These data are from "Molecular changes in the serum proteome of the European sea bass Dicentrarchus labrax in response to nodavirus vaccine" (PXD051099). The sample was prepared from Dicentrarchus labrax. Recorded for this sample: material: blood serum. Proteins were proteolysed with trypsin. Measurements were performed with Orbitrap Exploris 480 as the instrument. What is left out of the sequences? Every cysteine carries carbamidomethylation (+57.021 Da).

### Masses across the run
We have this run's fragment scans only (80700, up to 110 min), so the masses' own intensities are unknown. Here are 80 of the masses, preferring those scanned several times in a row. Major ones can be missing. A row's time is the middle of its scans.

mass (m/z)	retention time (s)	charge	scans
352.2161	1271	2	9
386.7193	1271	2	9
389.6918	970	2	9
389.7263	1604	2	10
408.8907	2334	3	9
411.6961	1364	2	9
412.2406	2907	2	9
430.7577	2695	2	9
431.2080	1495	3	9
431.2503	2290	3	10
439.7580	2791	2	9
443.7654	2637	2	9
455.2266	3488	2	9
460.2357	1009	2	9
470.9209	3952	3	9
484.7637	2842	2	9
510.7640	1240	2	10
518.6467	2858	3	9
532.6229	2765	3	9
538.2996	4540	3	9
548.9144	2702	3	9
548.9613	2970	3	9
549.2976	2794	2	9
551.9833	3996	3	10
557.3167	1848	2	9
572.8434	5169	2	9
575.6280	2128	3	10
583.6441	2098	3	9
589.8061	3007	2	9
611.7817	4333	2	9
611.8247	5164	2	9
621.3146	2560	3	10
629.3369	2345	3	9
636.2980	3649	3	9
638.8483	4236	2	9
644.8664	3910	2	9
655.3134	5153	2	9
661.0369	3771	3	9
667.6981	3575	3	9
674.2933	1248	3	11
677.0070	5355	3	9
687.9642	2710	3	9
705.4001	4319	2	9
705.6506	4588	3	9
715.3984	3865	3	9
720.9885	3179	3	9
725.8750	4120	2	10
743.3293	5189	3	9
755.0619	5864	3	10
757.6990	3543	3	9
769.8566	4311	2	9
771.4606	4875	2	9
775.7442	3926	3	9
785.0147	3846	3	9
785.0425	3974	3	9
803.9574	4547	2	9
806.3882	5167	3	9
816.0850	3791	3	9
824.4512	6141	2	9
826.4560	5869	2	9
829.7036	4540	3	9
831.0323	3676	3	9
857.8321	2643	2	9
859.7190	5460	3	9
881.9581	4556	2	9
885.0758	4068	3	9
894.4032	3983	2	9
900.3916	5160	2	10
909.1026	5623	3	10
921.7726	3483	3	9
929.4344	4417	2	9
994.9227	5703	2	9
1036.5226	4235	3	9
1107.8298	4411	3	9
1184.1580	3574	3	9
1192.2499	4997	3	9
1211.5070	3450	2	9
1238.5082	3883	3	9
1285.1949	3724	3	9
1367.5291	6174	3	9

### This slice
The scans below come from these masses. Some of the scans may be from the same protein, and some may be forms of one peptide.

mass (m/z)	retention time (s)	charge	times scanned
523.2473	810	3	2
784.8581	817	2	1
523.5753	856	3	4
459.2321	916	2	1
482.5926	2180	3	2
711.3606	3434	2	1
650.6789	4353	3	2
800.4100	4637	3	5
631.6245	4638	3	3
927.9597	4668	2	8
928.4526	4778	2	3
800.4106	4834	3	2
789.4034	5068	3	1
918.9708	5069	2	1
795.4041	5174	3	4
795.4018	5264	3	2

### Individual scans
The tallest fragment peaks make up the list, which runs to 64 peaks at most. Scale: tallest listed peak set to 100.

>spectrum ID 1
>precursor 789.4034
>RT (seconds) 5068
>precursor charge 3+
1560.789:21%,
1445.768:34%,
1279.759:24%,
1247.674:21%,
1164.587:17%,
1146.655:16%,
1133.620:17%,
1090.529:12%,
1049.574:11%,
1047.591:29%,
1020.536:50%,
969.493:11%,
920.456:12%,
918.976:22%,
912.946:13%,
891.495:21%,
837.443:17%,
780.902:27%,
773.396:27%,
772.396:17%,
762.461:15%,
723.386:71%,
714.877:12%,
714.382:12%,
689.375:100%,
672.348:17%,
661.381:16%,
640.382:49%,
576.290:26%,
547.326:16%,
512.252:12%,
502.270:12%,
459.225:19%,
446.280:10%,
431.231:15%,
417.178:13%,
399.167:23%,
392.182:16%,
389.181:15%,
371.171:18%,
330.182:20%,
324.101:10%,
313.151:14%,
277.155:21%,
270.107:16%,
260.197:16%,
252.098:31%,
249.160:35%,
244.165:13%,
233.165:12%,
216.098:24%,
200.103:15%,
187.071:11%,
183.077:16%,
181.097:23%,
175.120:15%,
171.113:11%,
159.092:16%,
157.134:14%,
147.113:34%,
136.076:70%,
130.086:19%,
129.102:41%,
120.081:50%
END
What it could be:
* AQ(-nh3)SFIYIDPTNIEESKTWLK, probability 60%
Source protein: Alpha-2-macroglobulin (LOC127362165, A0A8P4G730), if the peptide is right
What each peak is: [(147.113, "y1"), (260.197, "y2"), (446.280, "y3"), (547.326, "y4"), (891.495, "y7"), (1020.536, "y8"), (1133.620, "y9"), (1247.674, "y10"), (1445.768, "y12"), (723.386, "y12(2+)"), (1560.789, "y13"), (780.902, "y13(2+)"), (837.443, "y14(2+)"), (918.976, "y15(2+)"), (183.077, "b2"), (270.107, "b3"), (417.178, "b4"), (129.102, "y1-18"), (130.086, "y1-17"), (714.382, "y12-18(2+)"), (714.877, "y12-17(2+)"), (772.396, "y13-17(2+)"), (252.098, "b3-18"), (399.167, "b4-18"), (512.252, "b5-18"), (389.181, "a4"), (216.098, "internal-TN"), (249.160, "internal-IY-28"), (277.155, "internal-IY"), (313.151, "internal-PTN"), (392.182, "internal-YID"), (459.225, "internal-Q(-nh3)SFI"), (120.081, "immonium F"), (136.076, "immonium Y"), (159.092, "immonium W")]

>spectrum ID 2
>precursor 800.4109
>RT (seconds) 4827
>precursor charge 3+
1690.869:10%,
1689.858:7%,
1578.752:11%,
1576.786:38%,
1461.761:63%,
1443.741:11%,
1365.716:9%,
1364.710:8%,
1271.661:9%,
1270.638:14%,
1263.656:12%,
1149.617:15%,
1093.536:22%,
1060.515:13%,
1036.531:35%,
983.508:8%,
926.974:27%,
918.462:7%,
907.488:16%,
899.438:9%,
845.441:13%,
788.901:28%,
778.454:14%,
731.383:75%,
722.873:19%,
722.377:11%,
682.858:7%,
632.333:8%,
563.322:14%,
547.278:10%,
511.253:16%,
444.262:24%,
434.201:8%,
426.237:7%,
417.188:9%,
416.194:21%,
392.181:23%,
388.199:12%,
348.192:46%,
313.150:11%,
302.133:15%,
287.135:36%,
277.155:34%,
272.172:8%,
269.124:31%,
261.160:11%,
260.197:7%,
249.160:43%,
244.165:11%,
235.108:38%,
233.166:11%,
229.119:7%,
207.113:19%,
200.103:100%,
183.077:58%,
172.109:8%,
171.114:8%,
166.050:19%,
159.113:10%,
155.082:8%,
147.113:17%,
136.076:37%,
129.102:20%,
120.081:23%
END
What it could be:
* AQSFIYIDPTNIEESKTW(ox)LK, probability 75%
Source protein: Alpha-2-macroglobulin (LOC127362165, A0A8P4G730), if the peptide is right
What each peak is: [(147.113, "y1"), (260.197, "y2"), (563.322, "y4"), (778.454, "y6"), (907.488, "y7"), (1036.531, "y8"), (1149.617, "y9"), (1263.656, "y10"), (632.333, "y10(2+)"), (1364.710, "y11"), (682.858, "y11(2+)"), (1461.761, "y12"), (731.383, "y12(2+)"), (1576.786, "y13"), (788.901, "y13(2+)"), (1689.858, "y14"), (845.441, "y14(2+)"), (926.974, "y15(2+)"), (983.508, "y16(2+)"), (200.103, "b2"), (287.135, "b3"), (434.201, "b4"), (129.102, "y1-18"), (444.262, "y3-18"), (1443.741, "y12-18"), (722.377, "y12-18(2+)"), (722.873, "y12-17(2+)"), (918.462, "y15-17(2+)"), (183.077, "b2-17"), (269.124, "b3-18"), (416.194, "b4-18"), (172.109, "a2"), (207.113, "internal-SF-28"), (229.119, "internal-ID"), (233.166, "internal-FI-28"), (235.108, "internal-SF"), (249.160, "internal-IY-28"), (261.160, "internal-FI"), (277.155, "internal-IY"), (313.150, "internal-PTN"), (348.192, "internal-SFI"), (392.181, "internal-YID"), (426.237, "internal-PTNI"), (511.253, "internal-SFIY"), (120.081, "immonium F"), (136.076, "immonium Y"), (1365.716, "y11 M+1"), (1690.869, "y14 M+1")]

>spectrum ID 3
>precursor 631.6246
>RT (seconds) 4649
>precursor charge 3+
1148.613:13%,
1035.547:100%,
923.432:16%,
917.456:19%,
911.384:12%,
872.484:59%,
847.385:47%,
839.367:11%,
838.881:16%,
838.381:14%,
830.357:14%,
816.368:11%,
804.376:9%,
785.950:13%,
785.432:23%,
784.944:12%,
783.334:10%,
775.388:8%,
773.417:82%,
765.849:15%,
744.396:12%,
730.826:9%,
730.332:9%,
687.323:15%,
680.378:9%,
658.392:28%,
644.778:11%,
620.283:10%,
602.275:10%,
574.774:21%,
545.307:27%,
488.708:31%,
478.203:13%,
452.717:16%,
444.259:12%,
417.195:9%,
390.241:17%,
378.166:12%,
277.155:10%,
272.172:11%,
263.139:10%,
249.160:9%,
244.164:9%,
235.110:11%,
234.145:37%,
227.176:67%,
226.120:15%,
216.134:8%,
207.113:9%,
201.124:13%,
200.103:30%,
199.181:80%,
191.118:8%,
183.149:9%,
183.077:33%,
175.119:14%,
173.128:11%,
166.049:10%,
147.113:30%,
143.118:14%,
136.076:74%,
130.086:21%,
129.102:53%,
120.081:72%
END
What it could be:
* AQSFIYIDPTNIEESK with a calcium ion in place of two protons (+37.947 Da); the site is not settled, probability 40%
Source protein: Alpha-2-macroglobulin (LOC127362165, A0A8P4G730), if the peptide is right
What each peak is: [(147.113, "y1"), (234.145, "y2"), (917.456, "y8"), (730.332, "y12(2+)"), (847.385, "y14(2+)"), (200.103, "b2"), (129.102, "y1-18"), (130.086, "y1-17"), (216.134, "y2-18"), (838.381, "y14-18(2+)"), (183.077, "b2-17"), (390.241, "internal-IYI"), (120.081, "immonium F"), (136.076, "immonium Y"), (838.881, "y14-18(2+) M+1")]

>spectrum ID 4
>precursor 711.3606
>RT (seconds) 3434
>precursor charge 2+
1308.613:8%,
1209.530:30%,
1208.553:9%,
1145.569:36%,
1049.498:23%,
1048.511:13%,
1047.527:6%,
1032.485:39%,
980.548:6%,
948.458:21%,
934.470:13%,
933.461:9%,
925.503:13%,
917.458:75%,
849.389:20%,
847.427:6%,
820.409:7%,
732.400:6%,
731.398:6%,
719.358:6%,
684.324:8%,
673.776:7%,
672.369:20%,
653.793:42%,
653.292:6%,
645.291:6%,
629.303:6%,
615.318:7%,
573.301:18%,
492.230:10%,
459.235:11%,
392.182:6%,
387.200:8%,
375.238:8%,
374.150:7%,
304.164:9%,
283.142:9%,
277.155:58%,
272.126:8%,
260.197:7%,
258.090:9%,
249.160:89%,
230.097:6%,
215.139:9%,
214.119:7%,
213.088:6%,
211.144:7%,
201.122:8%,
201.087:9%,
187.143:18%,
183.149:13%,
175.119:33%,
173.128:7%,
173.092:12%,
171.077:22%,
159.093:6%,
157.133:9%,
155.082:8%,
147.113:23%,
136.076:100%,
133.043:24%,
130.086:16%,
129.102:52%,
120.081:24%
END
What it could be:
* IYIDPTNIEESK, probability 99%
Source protein: Alpha-2-macroglobulin (LOC127362165, A0A8P4G730)
What each peak is: [(147.113, "y1"), (492.230, "y4"), (719.358, "y6"), (820.409, "y7"), (917.458, "y8"), (459.235, "y8(2+)"), (1032.485, "y9"), (1145.569, "y10"), (277.155, "b2"), (129.102, "y1-18"), (130.086, "y1-17"), (249.160, "a2"), (213.088, "internal-DP"), (392.182, "internal-YID"), (684.324, "internal-PTNIEE"), (136.076, "immonium Y")]

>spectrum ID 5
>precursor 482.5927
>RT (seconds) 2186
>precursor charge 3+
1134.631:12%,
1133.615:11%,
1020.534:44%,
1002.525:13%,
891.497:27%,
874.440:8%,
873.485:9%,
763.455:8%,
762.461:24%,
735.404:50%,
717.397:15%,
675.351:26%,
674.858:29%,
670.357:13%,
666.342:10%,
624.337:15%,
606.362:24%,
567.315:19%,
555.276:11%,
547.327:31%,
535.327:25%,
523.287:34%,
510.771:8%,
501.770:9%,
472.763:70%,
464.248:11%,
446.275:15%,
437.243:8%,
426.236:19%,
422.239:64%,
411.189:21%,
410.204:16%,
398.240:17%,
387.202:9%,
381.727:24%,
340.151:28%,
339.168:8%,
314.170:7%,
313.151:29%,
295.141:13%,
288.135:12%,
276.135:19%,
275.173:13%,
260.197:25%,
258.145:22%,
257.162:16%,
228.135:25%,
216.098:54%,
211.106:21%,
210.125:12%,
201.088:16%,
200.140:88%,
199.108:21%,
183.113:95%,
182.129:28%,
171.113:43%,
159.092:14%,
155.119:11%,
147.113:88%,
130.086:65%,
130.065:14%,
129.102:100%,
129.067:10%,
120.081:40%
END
What it could be:
* PTNIEESKTWLK, probability 99%
Source protein: Alpha-2-macroglobulin (LOC127362165, A0A8P4G730)
What each peak is: [(147.113, "y1"), (260.197, "y2"), (446.275, "y3"), (547.327, "y4"), (762.461, "y6"), (381.727, "y6(2+)"), (891.497, "y7"), (1020.534, "y8"), (510.771, "y8(2+)"), (1133.615, "y9"), (567.315, "y9(2+)"), (624.337, "y10(2+)"), (674.858, "y11(2+)"), (199.108, "b2"), (313.151, "b3"), (426.236, "b4"), (555.276, "b5"), (129.102, "y1-18"), (130.086, "y1-17"), (873.485, "y7-18"), (437.243, "y7-18(2+)"), (1002.525, "y8-18"), (501.770, "y8-18(2+)"), (666.342, "y11-17(2+)"), (295.141, "b3-18"), (171.113, "a2"), (398.240, "a4"), (159.092, "immonium W")]

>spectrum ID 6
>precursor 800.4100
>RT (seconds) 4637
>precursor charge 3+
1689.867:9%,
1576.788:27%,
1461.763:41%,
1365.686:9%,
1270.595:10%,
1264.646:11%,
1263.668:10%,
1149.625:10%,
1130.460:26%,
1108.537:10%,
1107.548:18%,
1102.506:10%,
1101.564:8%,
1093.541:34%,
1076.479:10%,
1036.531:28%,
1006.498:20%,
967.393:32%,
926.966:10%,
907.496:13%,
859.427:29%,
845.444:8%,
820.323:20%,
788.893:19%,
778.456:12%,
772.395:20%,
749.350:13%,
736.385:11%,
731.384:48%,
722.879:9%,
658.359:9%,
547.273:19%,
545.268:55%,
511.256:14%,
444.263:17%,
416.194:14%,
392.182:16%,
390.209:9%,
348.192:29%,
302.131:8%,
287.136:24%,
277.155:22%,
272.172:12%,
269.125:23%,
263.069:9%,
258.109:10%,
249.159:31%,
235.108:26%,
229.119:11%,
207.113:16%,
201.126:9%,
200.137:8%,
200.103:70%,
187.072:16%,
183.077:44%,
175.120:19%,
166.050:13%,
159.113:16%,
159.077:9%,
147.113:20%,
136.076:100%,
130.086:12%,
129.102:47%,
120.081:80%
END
What it could be:
* AQSFIYIDPTNIEESKTW(ox)LK, probability 70%
Source protein: Alpha-2-macroglobulin (LOC127362165, A0A8P4G730), if the peptide is right
What each peak is: [(147.113, "y1"), (778.456, "y6"), (907.496, "y7"), (1036.531, "y8"), (1149.625, "y9"), (1263.668, "y10"), (1461.763, "y12"), (731.384, "y12(2+)"), (1576.788, "y13"), (788.893, "y13(2+)"), (1689.867, "y14"), (845.444, "y14(2+)"), (926.966, "y15(2+)"), (200.103, "b2"), (287.136, "b3"), (129.102, "y1-18"), (130.086, "y1-17"), (444.263, "y3-18"), (722.879, "y12-17(2+)"), (183.077, "b2-17"), (269.125, "b3-18"), (416.194, "b4-18"), (207.113, "internal-SF-28"), (229.119, "internal-ID"), (235.108, "internal-SF"), (249.159, "internal-IY-28"), (277.155, "internal-IY"), (348.192, "internal-SFI"), (392.182, "internal-YID"), (511.256, "internal-SFIY"), (120.081, "immonium F"), (136.076, "immonium Y")]

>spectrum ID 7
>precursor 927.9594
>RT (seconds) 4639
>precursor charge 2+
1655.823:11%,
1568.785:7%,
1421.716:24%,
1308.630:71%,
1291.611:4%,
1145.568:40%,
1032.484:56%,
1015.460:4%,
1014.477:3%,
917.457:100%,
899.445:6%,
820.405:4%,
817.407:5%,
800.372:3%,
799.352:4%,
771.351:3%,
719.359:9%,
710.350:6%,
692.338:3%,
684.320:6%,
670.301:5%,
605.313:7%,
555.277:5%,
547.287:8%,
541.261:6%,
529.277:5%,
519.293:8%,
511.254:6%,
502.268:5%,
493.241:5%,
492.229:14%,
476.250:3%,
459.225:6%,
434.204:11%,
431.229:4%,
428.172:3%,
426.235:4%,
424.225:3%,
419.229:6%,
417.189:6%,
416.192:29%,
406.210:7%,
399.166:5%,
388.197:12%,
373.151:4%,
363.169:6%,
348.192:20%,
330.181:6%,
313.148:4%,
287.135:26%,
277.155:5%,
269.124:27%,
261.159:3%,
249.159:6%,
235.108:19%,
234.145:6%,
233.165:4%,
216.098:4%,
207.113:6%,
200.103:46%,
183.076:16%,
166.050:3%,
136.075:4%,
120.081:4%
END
Against scan 4, this peptide measures about 433.20 Da heavier. Shared peaks include scan 4's y4, y6, y7, y8, y9 and y10. Shifted by that mass: that scan's b2 to 710.350 (b6 here).
What it could be:
* AQSFIYIDPTNIEESK, probability 99%
Source protein: Alpha-2-macroglobulin (LOC127362165, A0A8P4G730)
What each peak is: [(234.145, "y2"), (492.229, "y4"), (605.313, "y5"), (719.359, "y6"), (820.405, "y7"), (917.457, "y8"), (1032.484, "y9"), (1145.568, "y10"), (1308.630, "y11"), (1421.716, "y12"), (1568.785, "y13"), (1655.823, "y14"), (200.103, "b2"), (287.135, "b3"), (434.204, "b4"), (547.287, "b5"), (710.350, "b6"), (899.445, "y8-18"), (1014.477, "y9-18"), (1015.460, "y9-17"), (1291.611, "y11-17"), (183.076, "b2-17"), (269.124, "b3-18"), (416.192, "b4-18"), (529.277, "b5-18"), (692.338, "b6-18"), (406.210, "a4"), (519.293, "a5"), (207.113, "internal-SF-28"), (216.098, "internal-QS"), (233.165, "internal-FI-28"), (235.108, "internal-SF"), (249.159, "internal-IY-28"), (261.159, "internal-FI"), (277.155, "internal-IY"), (313.148, "internal-PTN"), (330.181, "internal-SFI-18"), (348.192, "internal-SFI"), (363.169, "internal-QSF"), (424.225, "internal-FIY"), (426.235, "internal-PTNI"), (476.250, "internal-QSFI"), (511.254, "internal-SFIY"), (555.277, "internal-PTNIE"), (684.320, "internal-PTNIEE"), (120.081, "immonium F"), (136.075, "immonium Y")]

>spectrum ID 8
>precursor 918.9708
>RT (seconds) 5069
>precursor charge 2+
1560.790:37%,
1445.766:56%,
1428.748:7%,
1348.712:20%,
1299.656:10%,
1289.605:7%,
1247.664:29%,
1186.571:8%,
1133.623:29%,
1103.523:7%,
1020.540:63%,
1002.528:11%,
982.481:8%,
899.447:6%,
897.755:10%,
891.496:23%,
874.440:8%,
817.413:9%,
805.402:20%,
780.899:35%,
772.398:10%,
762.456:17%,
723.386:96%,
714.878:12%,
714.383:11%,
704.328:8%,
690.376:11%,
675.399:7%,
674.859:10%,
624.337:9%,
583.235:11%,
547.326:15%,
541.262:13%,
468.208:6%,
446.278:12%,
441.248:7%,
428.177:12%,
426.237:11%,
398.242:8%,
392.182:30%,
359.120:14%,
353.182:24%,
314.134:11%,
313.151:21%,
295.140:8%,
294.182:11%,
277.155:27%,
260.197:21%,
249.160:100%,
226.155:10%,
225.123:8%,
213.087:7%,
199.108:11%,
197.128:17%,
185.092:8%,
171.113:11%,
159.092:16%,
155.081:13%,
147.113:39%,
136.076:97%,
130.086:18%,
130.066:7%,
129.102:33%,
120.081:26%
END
Compared with scan 5, this peptide measures about 391.17 Da heavier. Shared peaks include scan 5's y3, y4, y6, y7, y8, y9, y10(2+) and y11(2+). Shifted by that mass: that scan's b3 to 704.328 (b6 here), b4 to 817.413 (b7 here).
What it could be:
* YIDPTNIEESKTWLK, probability 99%
Source protein: Alpha-2-macroglobulin (LOC127362165, A0A8P4G730)
What each peak is: [(147.113, "y1"), (260.197, "y2"), (446.278, "y3"), (547.326, "y4"), (762.456, "y6"), (891.496, "y7"), (1020.540, "y8"), (1133.623, "y9"), (1247.664, "y10"), (624.337, "y10(2+)"), (1348.712, "y11"), (674.859, "y11(2+)"), (1445.766, "y12"), (723.386, "y12(2+)"), (1560.790, "y13"), (780.899, "y13(2+)"), (277.155, "b2"), (392.182, "b3"), (704.328, "b6"), (817.413, "b7"), (129.102, "y1-18"), (130.086, "y1-17"), (1002.528, "y8-18"), (1428.748, "y12-17"), (714.383, "y12-18(2+)"), (714.878, "y12-17(2+)"), (249.160, "a2"), (171.113, "internal-PT-28"), (185.092, "internal-DP-28"), (199.108, "internal-PT"), (213.087, "internal-DP"), (295.140, "internal-PTN-18"), (313.151, "internal-PTN"), (314.134, "internal-DPT"), (426.237, "internal-PTNI"), (428.177, "internal-DPTN"), (136.076, "immonium Y"), (159.092, "immonium W")]

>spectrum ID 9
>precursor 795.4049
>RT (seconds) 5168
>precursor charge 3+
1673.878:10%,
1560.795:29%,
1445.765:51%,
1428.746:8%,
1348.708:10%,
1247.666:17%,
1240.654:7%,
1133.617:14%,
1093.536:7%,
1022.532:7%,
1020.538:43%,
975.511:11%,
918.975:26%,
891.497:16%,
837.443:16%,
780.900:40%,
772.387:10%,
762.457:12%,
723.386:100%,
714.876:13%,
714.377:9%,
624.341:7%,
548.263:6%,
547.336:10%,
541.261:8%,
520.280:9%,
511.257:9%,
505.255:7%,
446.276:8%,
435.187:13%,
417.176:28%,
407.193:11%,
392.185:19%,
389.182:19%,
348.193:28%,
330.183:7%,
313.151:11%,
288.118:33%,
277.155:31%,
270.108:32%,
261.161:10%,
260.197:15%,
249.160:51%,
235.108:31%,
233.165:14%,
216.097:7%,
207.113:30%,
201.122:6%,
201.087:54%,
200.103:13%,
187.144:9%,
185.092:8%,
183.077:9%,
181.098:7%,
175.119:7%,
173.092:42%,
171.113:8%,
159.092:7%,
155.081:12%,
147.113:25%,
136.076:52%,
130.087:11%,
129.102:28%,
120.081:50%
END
Compared with scan 8, this peptide measures about 547.27 Da heavier. The peaks in common include scan 8's y9, y10, y10(2+), y11, y12, y12(2+), y13 and y13(2+).
What it could be:
* AQ(deam)SFIYIDPTNIEESKTWLK, probability 95%
Source protein: Alpha-2-macroglobulin (LOC127362165, A0A8P4G730)
What each peak is: [(147.113, "y1"), (260.197, "y2"), (446.276, "y3"), (762.457, "y6"), (891.497, "y7"), (1020.538, "y8"), (1133.617, "y9"), (1247.666, "y10"), (624.341, "y10(2+)"), (1348.708, "y11"), (1445.765, "y12"), (723.386, "y12(2+)"), (1560.795, "y13"), (780.900, "y13(2+)"), (1673.878, "y14"), (837.443, "y14(2+)"), (918.975, "y15(2+)"), (975.511, "y16(2+)"), (201.087, "b2"), (288.118, "b3"), (435.187, "b4"), (129.102, "y1-18"), (130.087, "y1-17"), (1428.746, "y12-17"), (714.377, "y12-18(2+)"), (714.876, "y12-17(2+)"), (772.387, "y13-17(2+)"), (183.077, "b2-18"), (270.108, "b3-18"), (417.176, "b4-18"), (173.092, "a2"), (407.193, "a4"), (207.113, "internal-SF-28"), (216.097, "internal-TN"), (233.165, "internal-FI-28"), (235.108, "internal-SF"), (249.160, "internal-IY-28"), (261.161, "internal-FI"), (277.155, "internal-IY"), (313.151, "internal-PTN"), (330.183, "internal-SFI-18"), (348.193, "internal-SFI"), (392.185, "internal-YID"), (511.257, "internal-SFIY"), (120.081, "immonium F"), (136.076, "immonium Y"), (159.092, "immonium W")]

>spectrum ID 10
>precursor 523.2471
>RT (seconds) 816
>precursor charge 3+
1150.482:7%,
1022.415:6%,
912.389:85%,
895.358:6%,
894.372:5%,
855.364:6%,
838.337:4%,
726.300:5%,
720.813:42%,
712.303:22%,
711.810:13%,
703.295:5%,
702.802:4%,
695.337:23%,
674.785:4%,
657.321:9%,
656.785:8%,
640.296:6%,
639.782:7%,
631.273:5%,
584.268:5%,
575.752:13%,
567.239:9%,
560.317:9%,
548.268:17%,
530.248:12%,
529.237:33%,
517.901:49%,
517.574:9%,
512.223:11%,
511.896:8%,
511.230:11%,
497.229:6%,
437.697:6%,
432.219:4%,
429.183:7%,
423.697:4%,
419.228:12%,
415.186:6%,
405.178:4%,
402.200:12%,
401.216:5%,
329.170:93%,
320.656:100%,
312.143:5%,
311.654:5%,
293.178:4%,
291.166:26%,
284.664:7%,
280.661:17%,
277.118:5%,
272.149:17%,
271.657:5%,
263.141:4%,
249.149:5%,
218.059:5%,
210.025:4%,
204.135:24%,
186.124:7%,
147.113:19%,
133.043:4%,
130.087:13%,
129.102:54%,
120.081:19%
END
What it could be:
* KQRENGCFEQSGK, probability 99%
Source protein: Alpha-2-macroglobulin (LOC127362165, A0A8P4G730)
What each peak is: [(147.113, "y1"), (204.135, "y2"), (291.166, "y3"), (419.228, "y4"), (548.268, "y5"), (695.337, "y6"), (855.364, "y7"), (912.389, "y8"), (271.657, "b4(2+)"), (129.102, "y1-18"), (130.087, "y1-17"), (186.124, "y2-18"), (401.216, "y4-18"), (402.200, "y4-17"), (838.337, "y7-17"), (894.372, "y8-18"), (895.358, "y8-17"), (711.810, "y12-17(2+)"), (120.081, "b2-18(2+)"), (263.141, "b4-17(2+)"), (702.802, "b12-17(2+)"), (517.574, "prec-17(3+)"), (405.178, "internal-FEQ"), (133.043, "immonium C(cam)")]

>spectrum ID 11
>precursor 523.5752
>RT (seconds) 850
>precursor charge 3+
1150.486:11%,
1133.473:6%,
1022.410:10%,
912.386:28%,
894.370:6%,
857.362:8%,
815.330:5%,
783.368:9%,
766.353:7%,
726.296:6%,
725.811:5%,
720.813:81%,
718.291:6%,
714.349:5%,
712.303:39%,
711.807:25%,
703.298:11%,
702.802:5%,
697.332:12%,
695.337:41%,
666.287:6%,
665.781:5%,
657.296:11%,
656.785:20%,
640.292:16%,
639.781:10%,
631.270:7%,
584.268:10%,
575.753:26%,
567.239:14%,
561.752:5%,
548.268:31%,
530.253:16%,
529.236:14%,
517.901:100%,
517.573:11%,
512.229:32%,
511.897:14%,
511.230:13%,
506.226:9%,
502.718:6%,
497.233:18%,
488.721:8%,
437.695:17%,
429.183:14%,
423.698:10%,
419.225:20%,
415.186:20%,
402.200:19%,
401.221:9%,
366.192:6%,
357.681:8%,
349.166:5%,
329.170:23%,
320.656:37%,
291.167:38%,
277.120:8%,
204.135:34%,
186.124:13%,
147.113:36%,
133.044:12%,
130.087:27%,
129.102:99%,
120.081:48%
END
Compared with scan 10, the neutral mass is about 0.98 Da heavier. Recurring here: scan 10's y1, y2, y3, y4, y5, y6 and y8.
What it could be:
* KQREN(deam)GCFEQSGK, probability 85%
* KQ(deam)RENGCFEQSGK, probability 5%
Source protein: Alpha-2-macroglobulin (LOC127362165, A0A8P4G730)
What each peak is (first sequence): [(147.113, "y1"), (204.135, "y2"), (291.167, "y3"), (419.225, "y4"), (548.268, "y5"), (695.337, "y6"), (912.386, "y8"), (656.785, "y11(2+)"), (720.813, "y12(2+)"), (329.170, "b5(2+)"), (714.349, "b6"), (357.681, "b6(2+)"), (437.695, "b7(2+)"), (511.230, "b8(2+)"), (1150.486, "b9"), (575.753, "b9(2+)"), (639.781, "b10(2+)"), (711.807, "b12(2+)"), (129.102, "y1-18"), (130.087, "y1-17"), (186.124, "y2-18"), (402.200, "y4-17"), (530.253, "y5-18"), (894.370, "y8-18"), (712.303, "y12-17(2+)"), (120.081, "b2-18(2+)"), (320.656, "b5-17(2+)"), (697.332, "b6-17"), (349.166, "b6-17(2+)"), (857.362, "b7-17"), (429.183, "b7-17(2+)"), (502.718, "b8-17(2+)"), (1133.473, "b9-17"), (567.239, "b9-17(2+)"), (631.270, "b10-17(2+)"), (702.802, "b12-18(2+)"), (703.298, "b12-17(2+)"), (517.573, "prec-18(3+)"), (517.901, "prec-17(3+)"), (277.120, "internal-FE"), (529.236, "internal-QREN(deam)"), (133.044, "immonium C(cam)")]

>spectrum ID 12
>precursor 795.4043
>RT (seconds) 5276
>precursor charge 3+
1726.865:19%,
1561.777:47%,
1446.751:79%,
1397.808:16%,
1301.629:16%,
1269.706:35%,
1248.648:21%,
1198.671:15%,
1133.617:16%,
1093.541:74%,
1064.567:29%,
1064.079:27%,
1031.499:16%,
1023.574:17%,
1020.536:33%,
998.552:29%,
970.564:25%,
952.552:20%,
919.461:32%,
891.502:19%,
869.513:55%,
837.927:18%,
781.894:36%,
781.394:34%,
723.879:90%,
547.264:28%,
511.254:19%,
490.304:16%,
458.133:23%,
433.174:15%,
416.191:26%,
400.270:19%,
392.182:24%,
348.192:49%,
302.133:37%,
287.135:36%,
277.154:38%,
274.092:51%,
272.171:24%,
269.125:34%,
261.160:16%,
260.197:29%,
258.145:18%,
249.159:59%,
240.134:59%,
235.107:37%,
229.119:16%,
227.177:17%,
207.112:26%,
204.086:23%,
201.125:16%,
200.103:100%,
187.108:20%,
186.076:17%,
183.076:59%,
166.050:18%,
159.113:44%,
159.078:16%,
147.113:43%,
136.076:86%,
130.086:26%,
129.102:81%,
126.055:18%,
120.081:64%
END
The same precursor as scan 9, but 2 min later. A modification may sit on another residue here, which would move the fragments between the two sites. The peaks in common include scan 9's y1, y2, y7, y8 and y9.
What it could be:
* AQSFIYIDPTN(deam)IEESKTWLK, probability 98%
Source protein: Alpha-2-macroglobulin (LOC127362165, A0A8P4G730)
What each peak is: [(147.113, "y1"), (260.197, "y2"), (891.502, "y7"), (1020.536, "y8"), (1133.617, "y9"), (1248.648, "y10"), (1446.751, "y12"), (723.879, "y12(2+)"), (1561.777, "y13"), (781.394, "y13(2+)"), (837.927, "y14(2+)"), (200.103, "b2"), (287.135, "b3"), (129.102, "y1-18"), (130.086, "y1-17"), (183.076, "b2-17"), (269.125, "b3-18"), (416.191, "b4-18"), (201.125, "internal-ID-28"), (207.112, "internal-SF-28"), (229.119, "internal-ID"), (235.107, "internal-SF"), (249.159, "internal-IY-28"), (261.160, "internal-FI"), (277.154, "internal-IY"), (348.192, "internal-SFI"), (392.182, "internal-YID"), (511.254, "internal-SFIY"), (120.081, "immonium F"), (136.076, "immonium Y"), (781.894, "y13(2+) M+1")]

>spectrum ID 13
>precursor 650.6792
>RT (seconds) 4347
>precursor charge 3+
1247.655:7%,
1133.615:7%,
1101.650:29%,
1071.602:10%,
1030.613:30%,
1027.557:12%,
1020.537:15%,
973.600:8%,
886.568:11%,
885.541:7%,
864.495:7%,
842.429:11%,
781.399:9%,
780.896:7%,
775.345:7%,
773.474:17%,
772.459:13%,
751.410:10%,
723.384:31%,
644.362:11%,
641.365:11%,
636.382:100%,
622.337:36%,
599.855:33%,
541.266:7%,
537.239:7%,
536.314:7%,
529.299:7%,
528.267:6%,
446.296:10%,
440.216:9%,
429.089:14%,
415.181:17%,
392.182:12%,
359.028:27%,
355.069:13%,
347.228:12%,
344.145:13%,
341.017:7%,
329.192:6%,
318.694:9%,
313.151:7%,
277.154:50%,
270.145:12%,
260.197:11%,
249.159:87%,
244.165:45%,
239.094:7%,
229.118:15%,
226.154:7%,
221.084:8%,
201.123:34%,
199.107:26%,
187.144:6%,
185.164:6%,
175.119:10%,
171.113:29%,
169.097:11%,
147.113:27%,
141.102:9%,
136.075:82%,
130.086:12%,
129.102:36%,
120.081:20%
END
Compared with scan 8, the neutral mass is about 113.09 Da heavier. Recurring here: that scan's y1, y2, y8, y9, y10, y12(2+) and y13(2+).
What it could be:
* IYIDPTNIEESKTWLK, probability 99%
Source protein: Alpha-2-macroglobulin (LOC127362165, A0A8P4G730)
What each peak is: [(147.113, "y1"), (260.197, "y2"), (1020.537, "y8"), (1133.615, "y9"), (1247.655, "y10"), (723.384, "y12(2+)"), (780.896, "y13(2+)"), (277.154, "b2"), (129.102, "y1-18"), (130.086, "y1-17"), (249.159, "a2"), (313.151, "internal-PTN"), (392.182, "internal-YID"), (136.075, "immonium Y"), (781.399, "y13(2+) M+1")]

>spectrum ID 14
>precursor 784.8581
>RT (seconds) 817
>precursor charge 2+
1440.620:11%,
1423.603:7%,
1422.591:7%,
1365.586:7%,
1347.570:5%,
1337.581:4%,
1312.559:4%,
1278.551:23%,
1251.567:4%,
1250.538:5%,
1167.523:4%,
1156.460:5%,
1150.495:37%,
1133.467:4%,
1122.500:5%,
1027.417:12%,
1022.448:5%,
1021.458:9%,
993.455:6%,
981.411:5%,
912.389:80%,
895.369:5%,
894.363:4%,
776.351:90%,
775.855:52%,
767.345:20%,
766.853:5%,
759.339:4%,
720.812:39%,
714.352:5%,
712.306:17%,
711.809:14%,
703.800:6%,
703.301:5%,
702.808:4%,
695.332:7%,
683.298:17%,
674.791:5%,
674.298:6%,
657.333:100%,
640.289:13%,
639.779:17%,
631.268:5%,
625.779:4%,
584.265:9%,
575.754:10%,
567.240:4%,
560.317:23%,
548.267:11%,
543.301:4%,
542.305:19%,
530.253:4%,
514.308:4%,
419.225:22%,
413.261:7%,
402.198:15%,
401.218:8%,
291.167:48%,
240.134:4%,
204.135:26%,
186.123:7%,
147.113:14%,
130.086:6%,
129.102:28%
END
Same neutral mass as scan 11, at another charge. Recurring here: that scan's y1, y2, y3, y4, y5, y6, y8 and y12(2+).
What it could be:
* KQREN(deam)GCFEQSGK, probability 99%
Source protein: Alpha-2-macroglobulin (LOC127362165, A0A8P4G730)
What each peak is: [(147.113, "y1"), (204.135, "y2"), (291.167, "y3"), (419.225, "y4"), (548.267, "y5"), (695.332, "y6"), (912.389, "y8"), (1027.417, "y9"), (1156.460, "y10"), (1312.559, "y11"), (1440.620, "y12"), (720.812, "y12(2+)"), (413.261, "b3"), (542.305, "b4"), (657.333, "b5"), (714.352, "b6"), (1021.458, "b8"), (1150.495, "b9"), (575.754, "b9(2+)"), (1278.551, "b10"), (639.779, "b10(2+)"), (1365.586, "b11"), (683.298, "b11(2+)"), (711.809, "b12(2+)"), (129.102, "y1-18"), (130.086, "y1-17"), (186.123, "y2-18"), (401.218, "y4-18"), (402.198, "y4-17"), (530.253, "y5-18"), (895.369, "y8-17"), (1423.603, "y12-17"), (712.306, "y12-17(2+)"), (240.134, "b2-17"), (1133.467, "b9-17"), (567.240, "b9-17(2+)"), (631.268, "b10-17(2+)"), (1347.570, "b11-18"), (674.298, "b11-18(2+)"), (702.808, "b12-18(2+)"), (703.301, "b12-17(2+)"), (514.308, "a4"), (993.455, "a8"), (1122.500, "a9"), (775.855, "prec-18(2+)"), (776.351, "prec-17(2+)"), (703.800, "b12-17(2+) M+1")]

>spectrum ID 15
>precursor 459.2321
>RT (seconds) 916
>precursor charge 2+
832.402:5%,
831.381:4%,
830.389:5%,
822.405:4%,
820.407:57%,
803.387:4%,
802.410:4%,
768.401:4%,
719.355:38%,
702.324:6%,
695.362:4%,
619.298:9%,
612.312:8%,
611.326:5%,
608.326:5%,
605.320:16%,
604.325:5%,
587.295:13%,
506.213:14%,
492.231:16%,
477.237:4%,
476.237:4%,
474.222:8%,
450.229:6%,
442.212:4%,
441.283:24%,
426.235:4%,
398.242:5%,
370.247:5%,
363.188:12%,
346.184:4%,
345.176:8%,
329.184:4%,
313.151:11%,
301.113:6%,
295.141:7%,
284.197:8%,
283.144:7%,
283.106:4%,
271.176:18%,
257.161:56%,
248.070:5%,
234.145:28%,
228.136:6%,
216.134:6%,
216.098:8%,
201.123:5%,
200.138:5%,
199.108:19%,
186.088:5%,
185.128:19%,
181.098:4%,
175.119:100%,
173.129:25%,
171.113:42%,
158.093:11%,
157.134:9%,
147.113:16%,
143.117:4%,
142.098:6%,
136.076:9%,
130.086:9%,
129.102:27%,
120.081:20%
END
Compared with scan 4, this peptide measures about 504.26 Da lighter. Shared peaks include scan 4's y1, y4, y6 and y7.
What it could be:
* PTNIEESK, probability 99%
Source protein: Alpha-2-macroglobulin (LOC127362165, A0A8P4G730)
What each peak is: [(147.113, "y1"), (234.145, "y2"), (363.188, "y3"), (492.231, "y4"), (605.320, "y5"), (719.355, "y6"), (820.407, "y7"), (199.108, "b2"), (313.151, "b3"), (426.235, "b4"), (129.102, "y1-18"), (130.086, "y1-17"), (216.134, "y2-18"), (345.176, "y3-18"), (474.222, "y4-18"), (702.324, "y6-17"), (803.387, "y7-17"), (181.098, "b2-18"), (295.141, "b3-18"), (171.113, "a2"), (398.242, "a4"), (450.229, "prec-18(2+)"), (200.138, "internal-NI-28"), (216.098, "internal-TN"), (228.136, "internal-NI"), (329.184, "internal-TNI")]

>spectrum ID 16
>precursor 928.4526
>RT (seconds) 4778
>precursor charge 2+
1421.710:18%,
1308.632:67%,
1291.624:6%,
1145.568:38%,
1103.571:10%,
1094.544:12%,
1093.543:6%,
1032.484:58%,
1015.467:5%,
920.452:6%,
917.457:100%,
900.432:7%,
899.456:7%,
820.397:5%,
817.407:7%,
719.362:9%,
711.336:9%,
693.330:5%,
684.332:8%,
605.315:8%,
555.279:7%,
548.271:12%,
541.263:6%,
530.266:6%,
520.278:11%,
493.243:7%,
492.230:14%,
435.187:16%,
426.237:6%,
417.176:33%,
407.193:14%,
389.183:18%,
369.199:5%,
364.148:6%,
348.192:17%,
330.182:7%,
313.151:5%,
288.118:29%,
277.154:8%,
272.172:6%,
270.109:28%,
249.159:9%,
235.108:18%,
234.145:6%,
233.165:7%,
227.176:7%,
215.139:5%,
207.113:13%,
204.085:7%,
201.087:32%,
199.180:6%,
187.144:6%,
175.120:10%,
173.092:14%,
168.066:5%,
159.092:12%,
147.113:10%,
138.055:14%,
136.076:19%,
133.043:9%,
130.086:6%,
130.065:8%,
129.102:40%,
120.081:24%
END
Relative to scan 7, this peptide measures about 0.99 Da heavier. Recurring here: that scan's y5, y6, y7, y8, y9, y10, y11 and y12. Moved by the same mass: scan 7's b2 to 201.087, b3 to 288.118, b4 to 435.187, b5 to 548.271, b6 to 711.336.
What it could be:
* AQ(deam)SFIYIDPTNIEESK, probability 98%
Source protein: Alpha-2-macroglobulin (LOC127362165, A0A8P4G730)
What each peak is: [(147.113, "y1"), (234.145, "y2"), (492.230, "y4"), (605.315, "y5"), (719.362, "y6"), (820.397, "y7"), (917.457, "y8"), (1032.484, "y9"), (1145.568, "y10"), (1308.632, "y11"), (1421.710, "y12"), (201.087, "b2"), (288.118, "b3"), (435.187, "b4"), (548.271, "b5"), (711.336, "b6"), (129.102, "y1-18"), (130.086, "y1-17"), (900.432, "y8-17"), (1015.467, "y9-17"), (270.109, "b3-18"), (417.176, "b4-18"), (530.266, "b5-18"), (693.330, "b6-18"), (173.092, "a2"), (407.193, "a4"), (520.278, "a5"), (207.113, "internal-SF-28"), (235.108, "internal-SF"), (249.159, "internal-IY-28"), (277.154, "internal-IY"), (313.151, "internal-PTN"), (330.182, "internal-SFI-18"), (348.192, "internal-SFI"), (364.148, "internal-Q(deam)SF"), (426.237, "internal-PTNI"), (555.279, "internal-PTNIE"), (120.081, "immonium F"), (136.076, "immonium Y")]

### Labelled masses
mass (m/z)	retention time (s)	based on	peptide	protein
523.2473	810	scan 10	KQRENGCFEQSGK	Alpha-2-macroglobulin (A0A8P4G730)
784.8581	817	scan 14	KQREN(deam)GCFEQSGK	Alpha-2-macroglobulin (A0A8P4G730)
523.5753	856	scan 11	KQREN(deam)GCFEQSGK (site uncertain)	Alpha-2-macroglobulin (A0A8P4G730)
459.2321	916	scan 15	PTNIEESK	Alpha-2-macroglobulin (A0A8P4G730)
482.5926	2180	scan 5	PTNIEESKTWLK	Alpha-2-macroglobulin (A0A8P4G730)
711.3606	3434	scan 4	IYIDPTNIEESK	Alpha-2-macroglobulin (A0A8P4G730)
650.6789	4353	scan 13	IYIDPTNIEESKTWLK	Alpha-2-macroglobulin (A0A8P4G730)
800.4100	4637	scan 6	AQSFIYIDPTNIEESKTW(ox)LK (uncertain)	Alpha-2-macroglobulin (A0A8P4G730), if the peptide is right
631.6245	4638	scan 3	AQSFIYIDPTNIEESK with a calcium ion in place of two protons (+37.947 Da); the site is not settled (only a guess)	Alpha-2-macroglobulin (A0A8P4G730), if the peptide is right
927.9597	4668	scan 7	AQSFIYIDPTNIEESK	Alpha-2-macroglobulin (A0A8P4G730)
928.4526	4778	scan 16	AQ(deam)SFIYIDPTNIEESK	Alpha-2-macroglobulin (A0A8P4G730)
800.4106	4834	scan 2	AQSFIYIDPTNIEESKTW(ox)LK (uncertain)	Alpha-2-macroglobulin (A0A8P4G730), if the peptide is right
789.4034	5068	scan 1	AQ(-nh3)SFIYIDPTNIEESKTWLK (uncertain)	Alpha-2-macroglobulin (A0A8P4G730), if the peptide is right
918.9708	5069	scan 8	YIDPTNIEESKTWLK	Alpha-2-macroglobulin (A0A8P4G730)
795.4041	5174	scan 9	AQ(deam)SFIYIDPTNIEESKTWLK	Alpha-2-macroglobulin (A0A8P4G730)
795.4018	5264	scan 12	AQSFIYIDPTN(deam)IEESKTWLK	Alpha-2-macroglobulin (A0A8P4G730)

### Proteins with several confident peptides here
- Scans 4, 5, 7, 8, 9, 10, 11, 12, 13, 14, 15 and 16: 8 peptides of Alpha-2-macroglobulin (LOC127362165, A0A8P4G730). These scans cover residues 1062-1081 and 1083-1095 of its 1460 residues. Scans 1, 2, 3 and 6 may belong here too.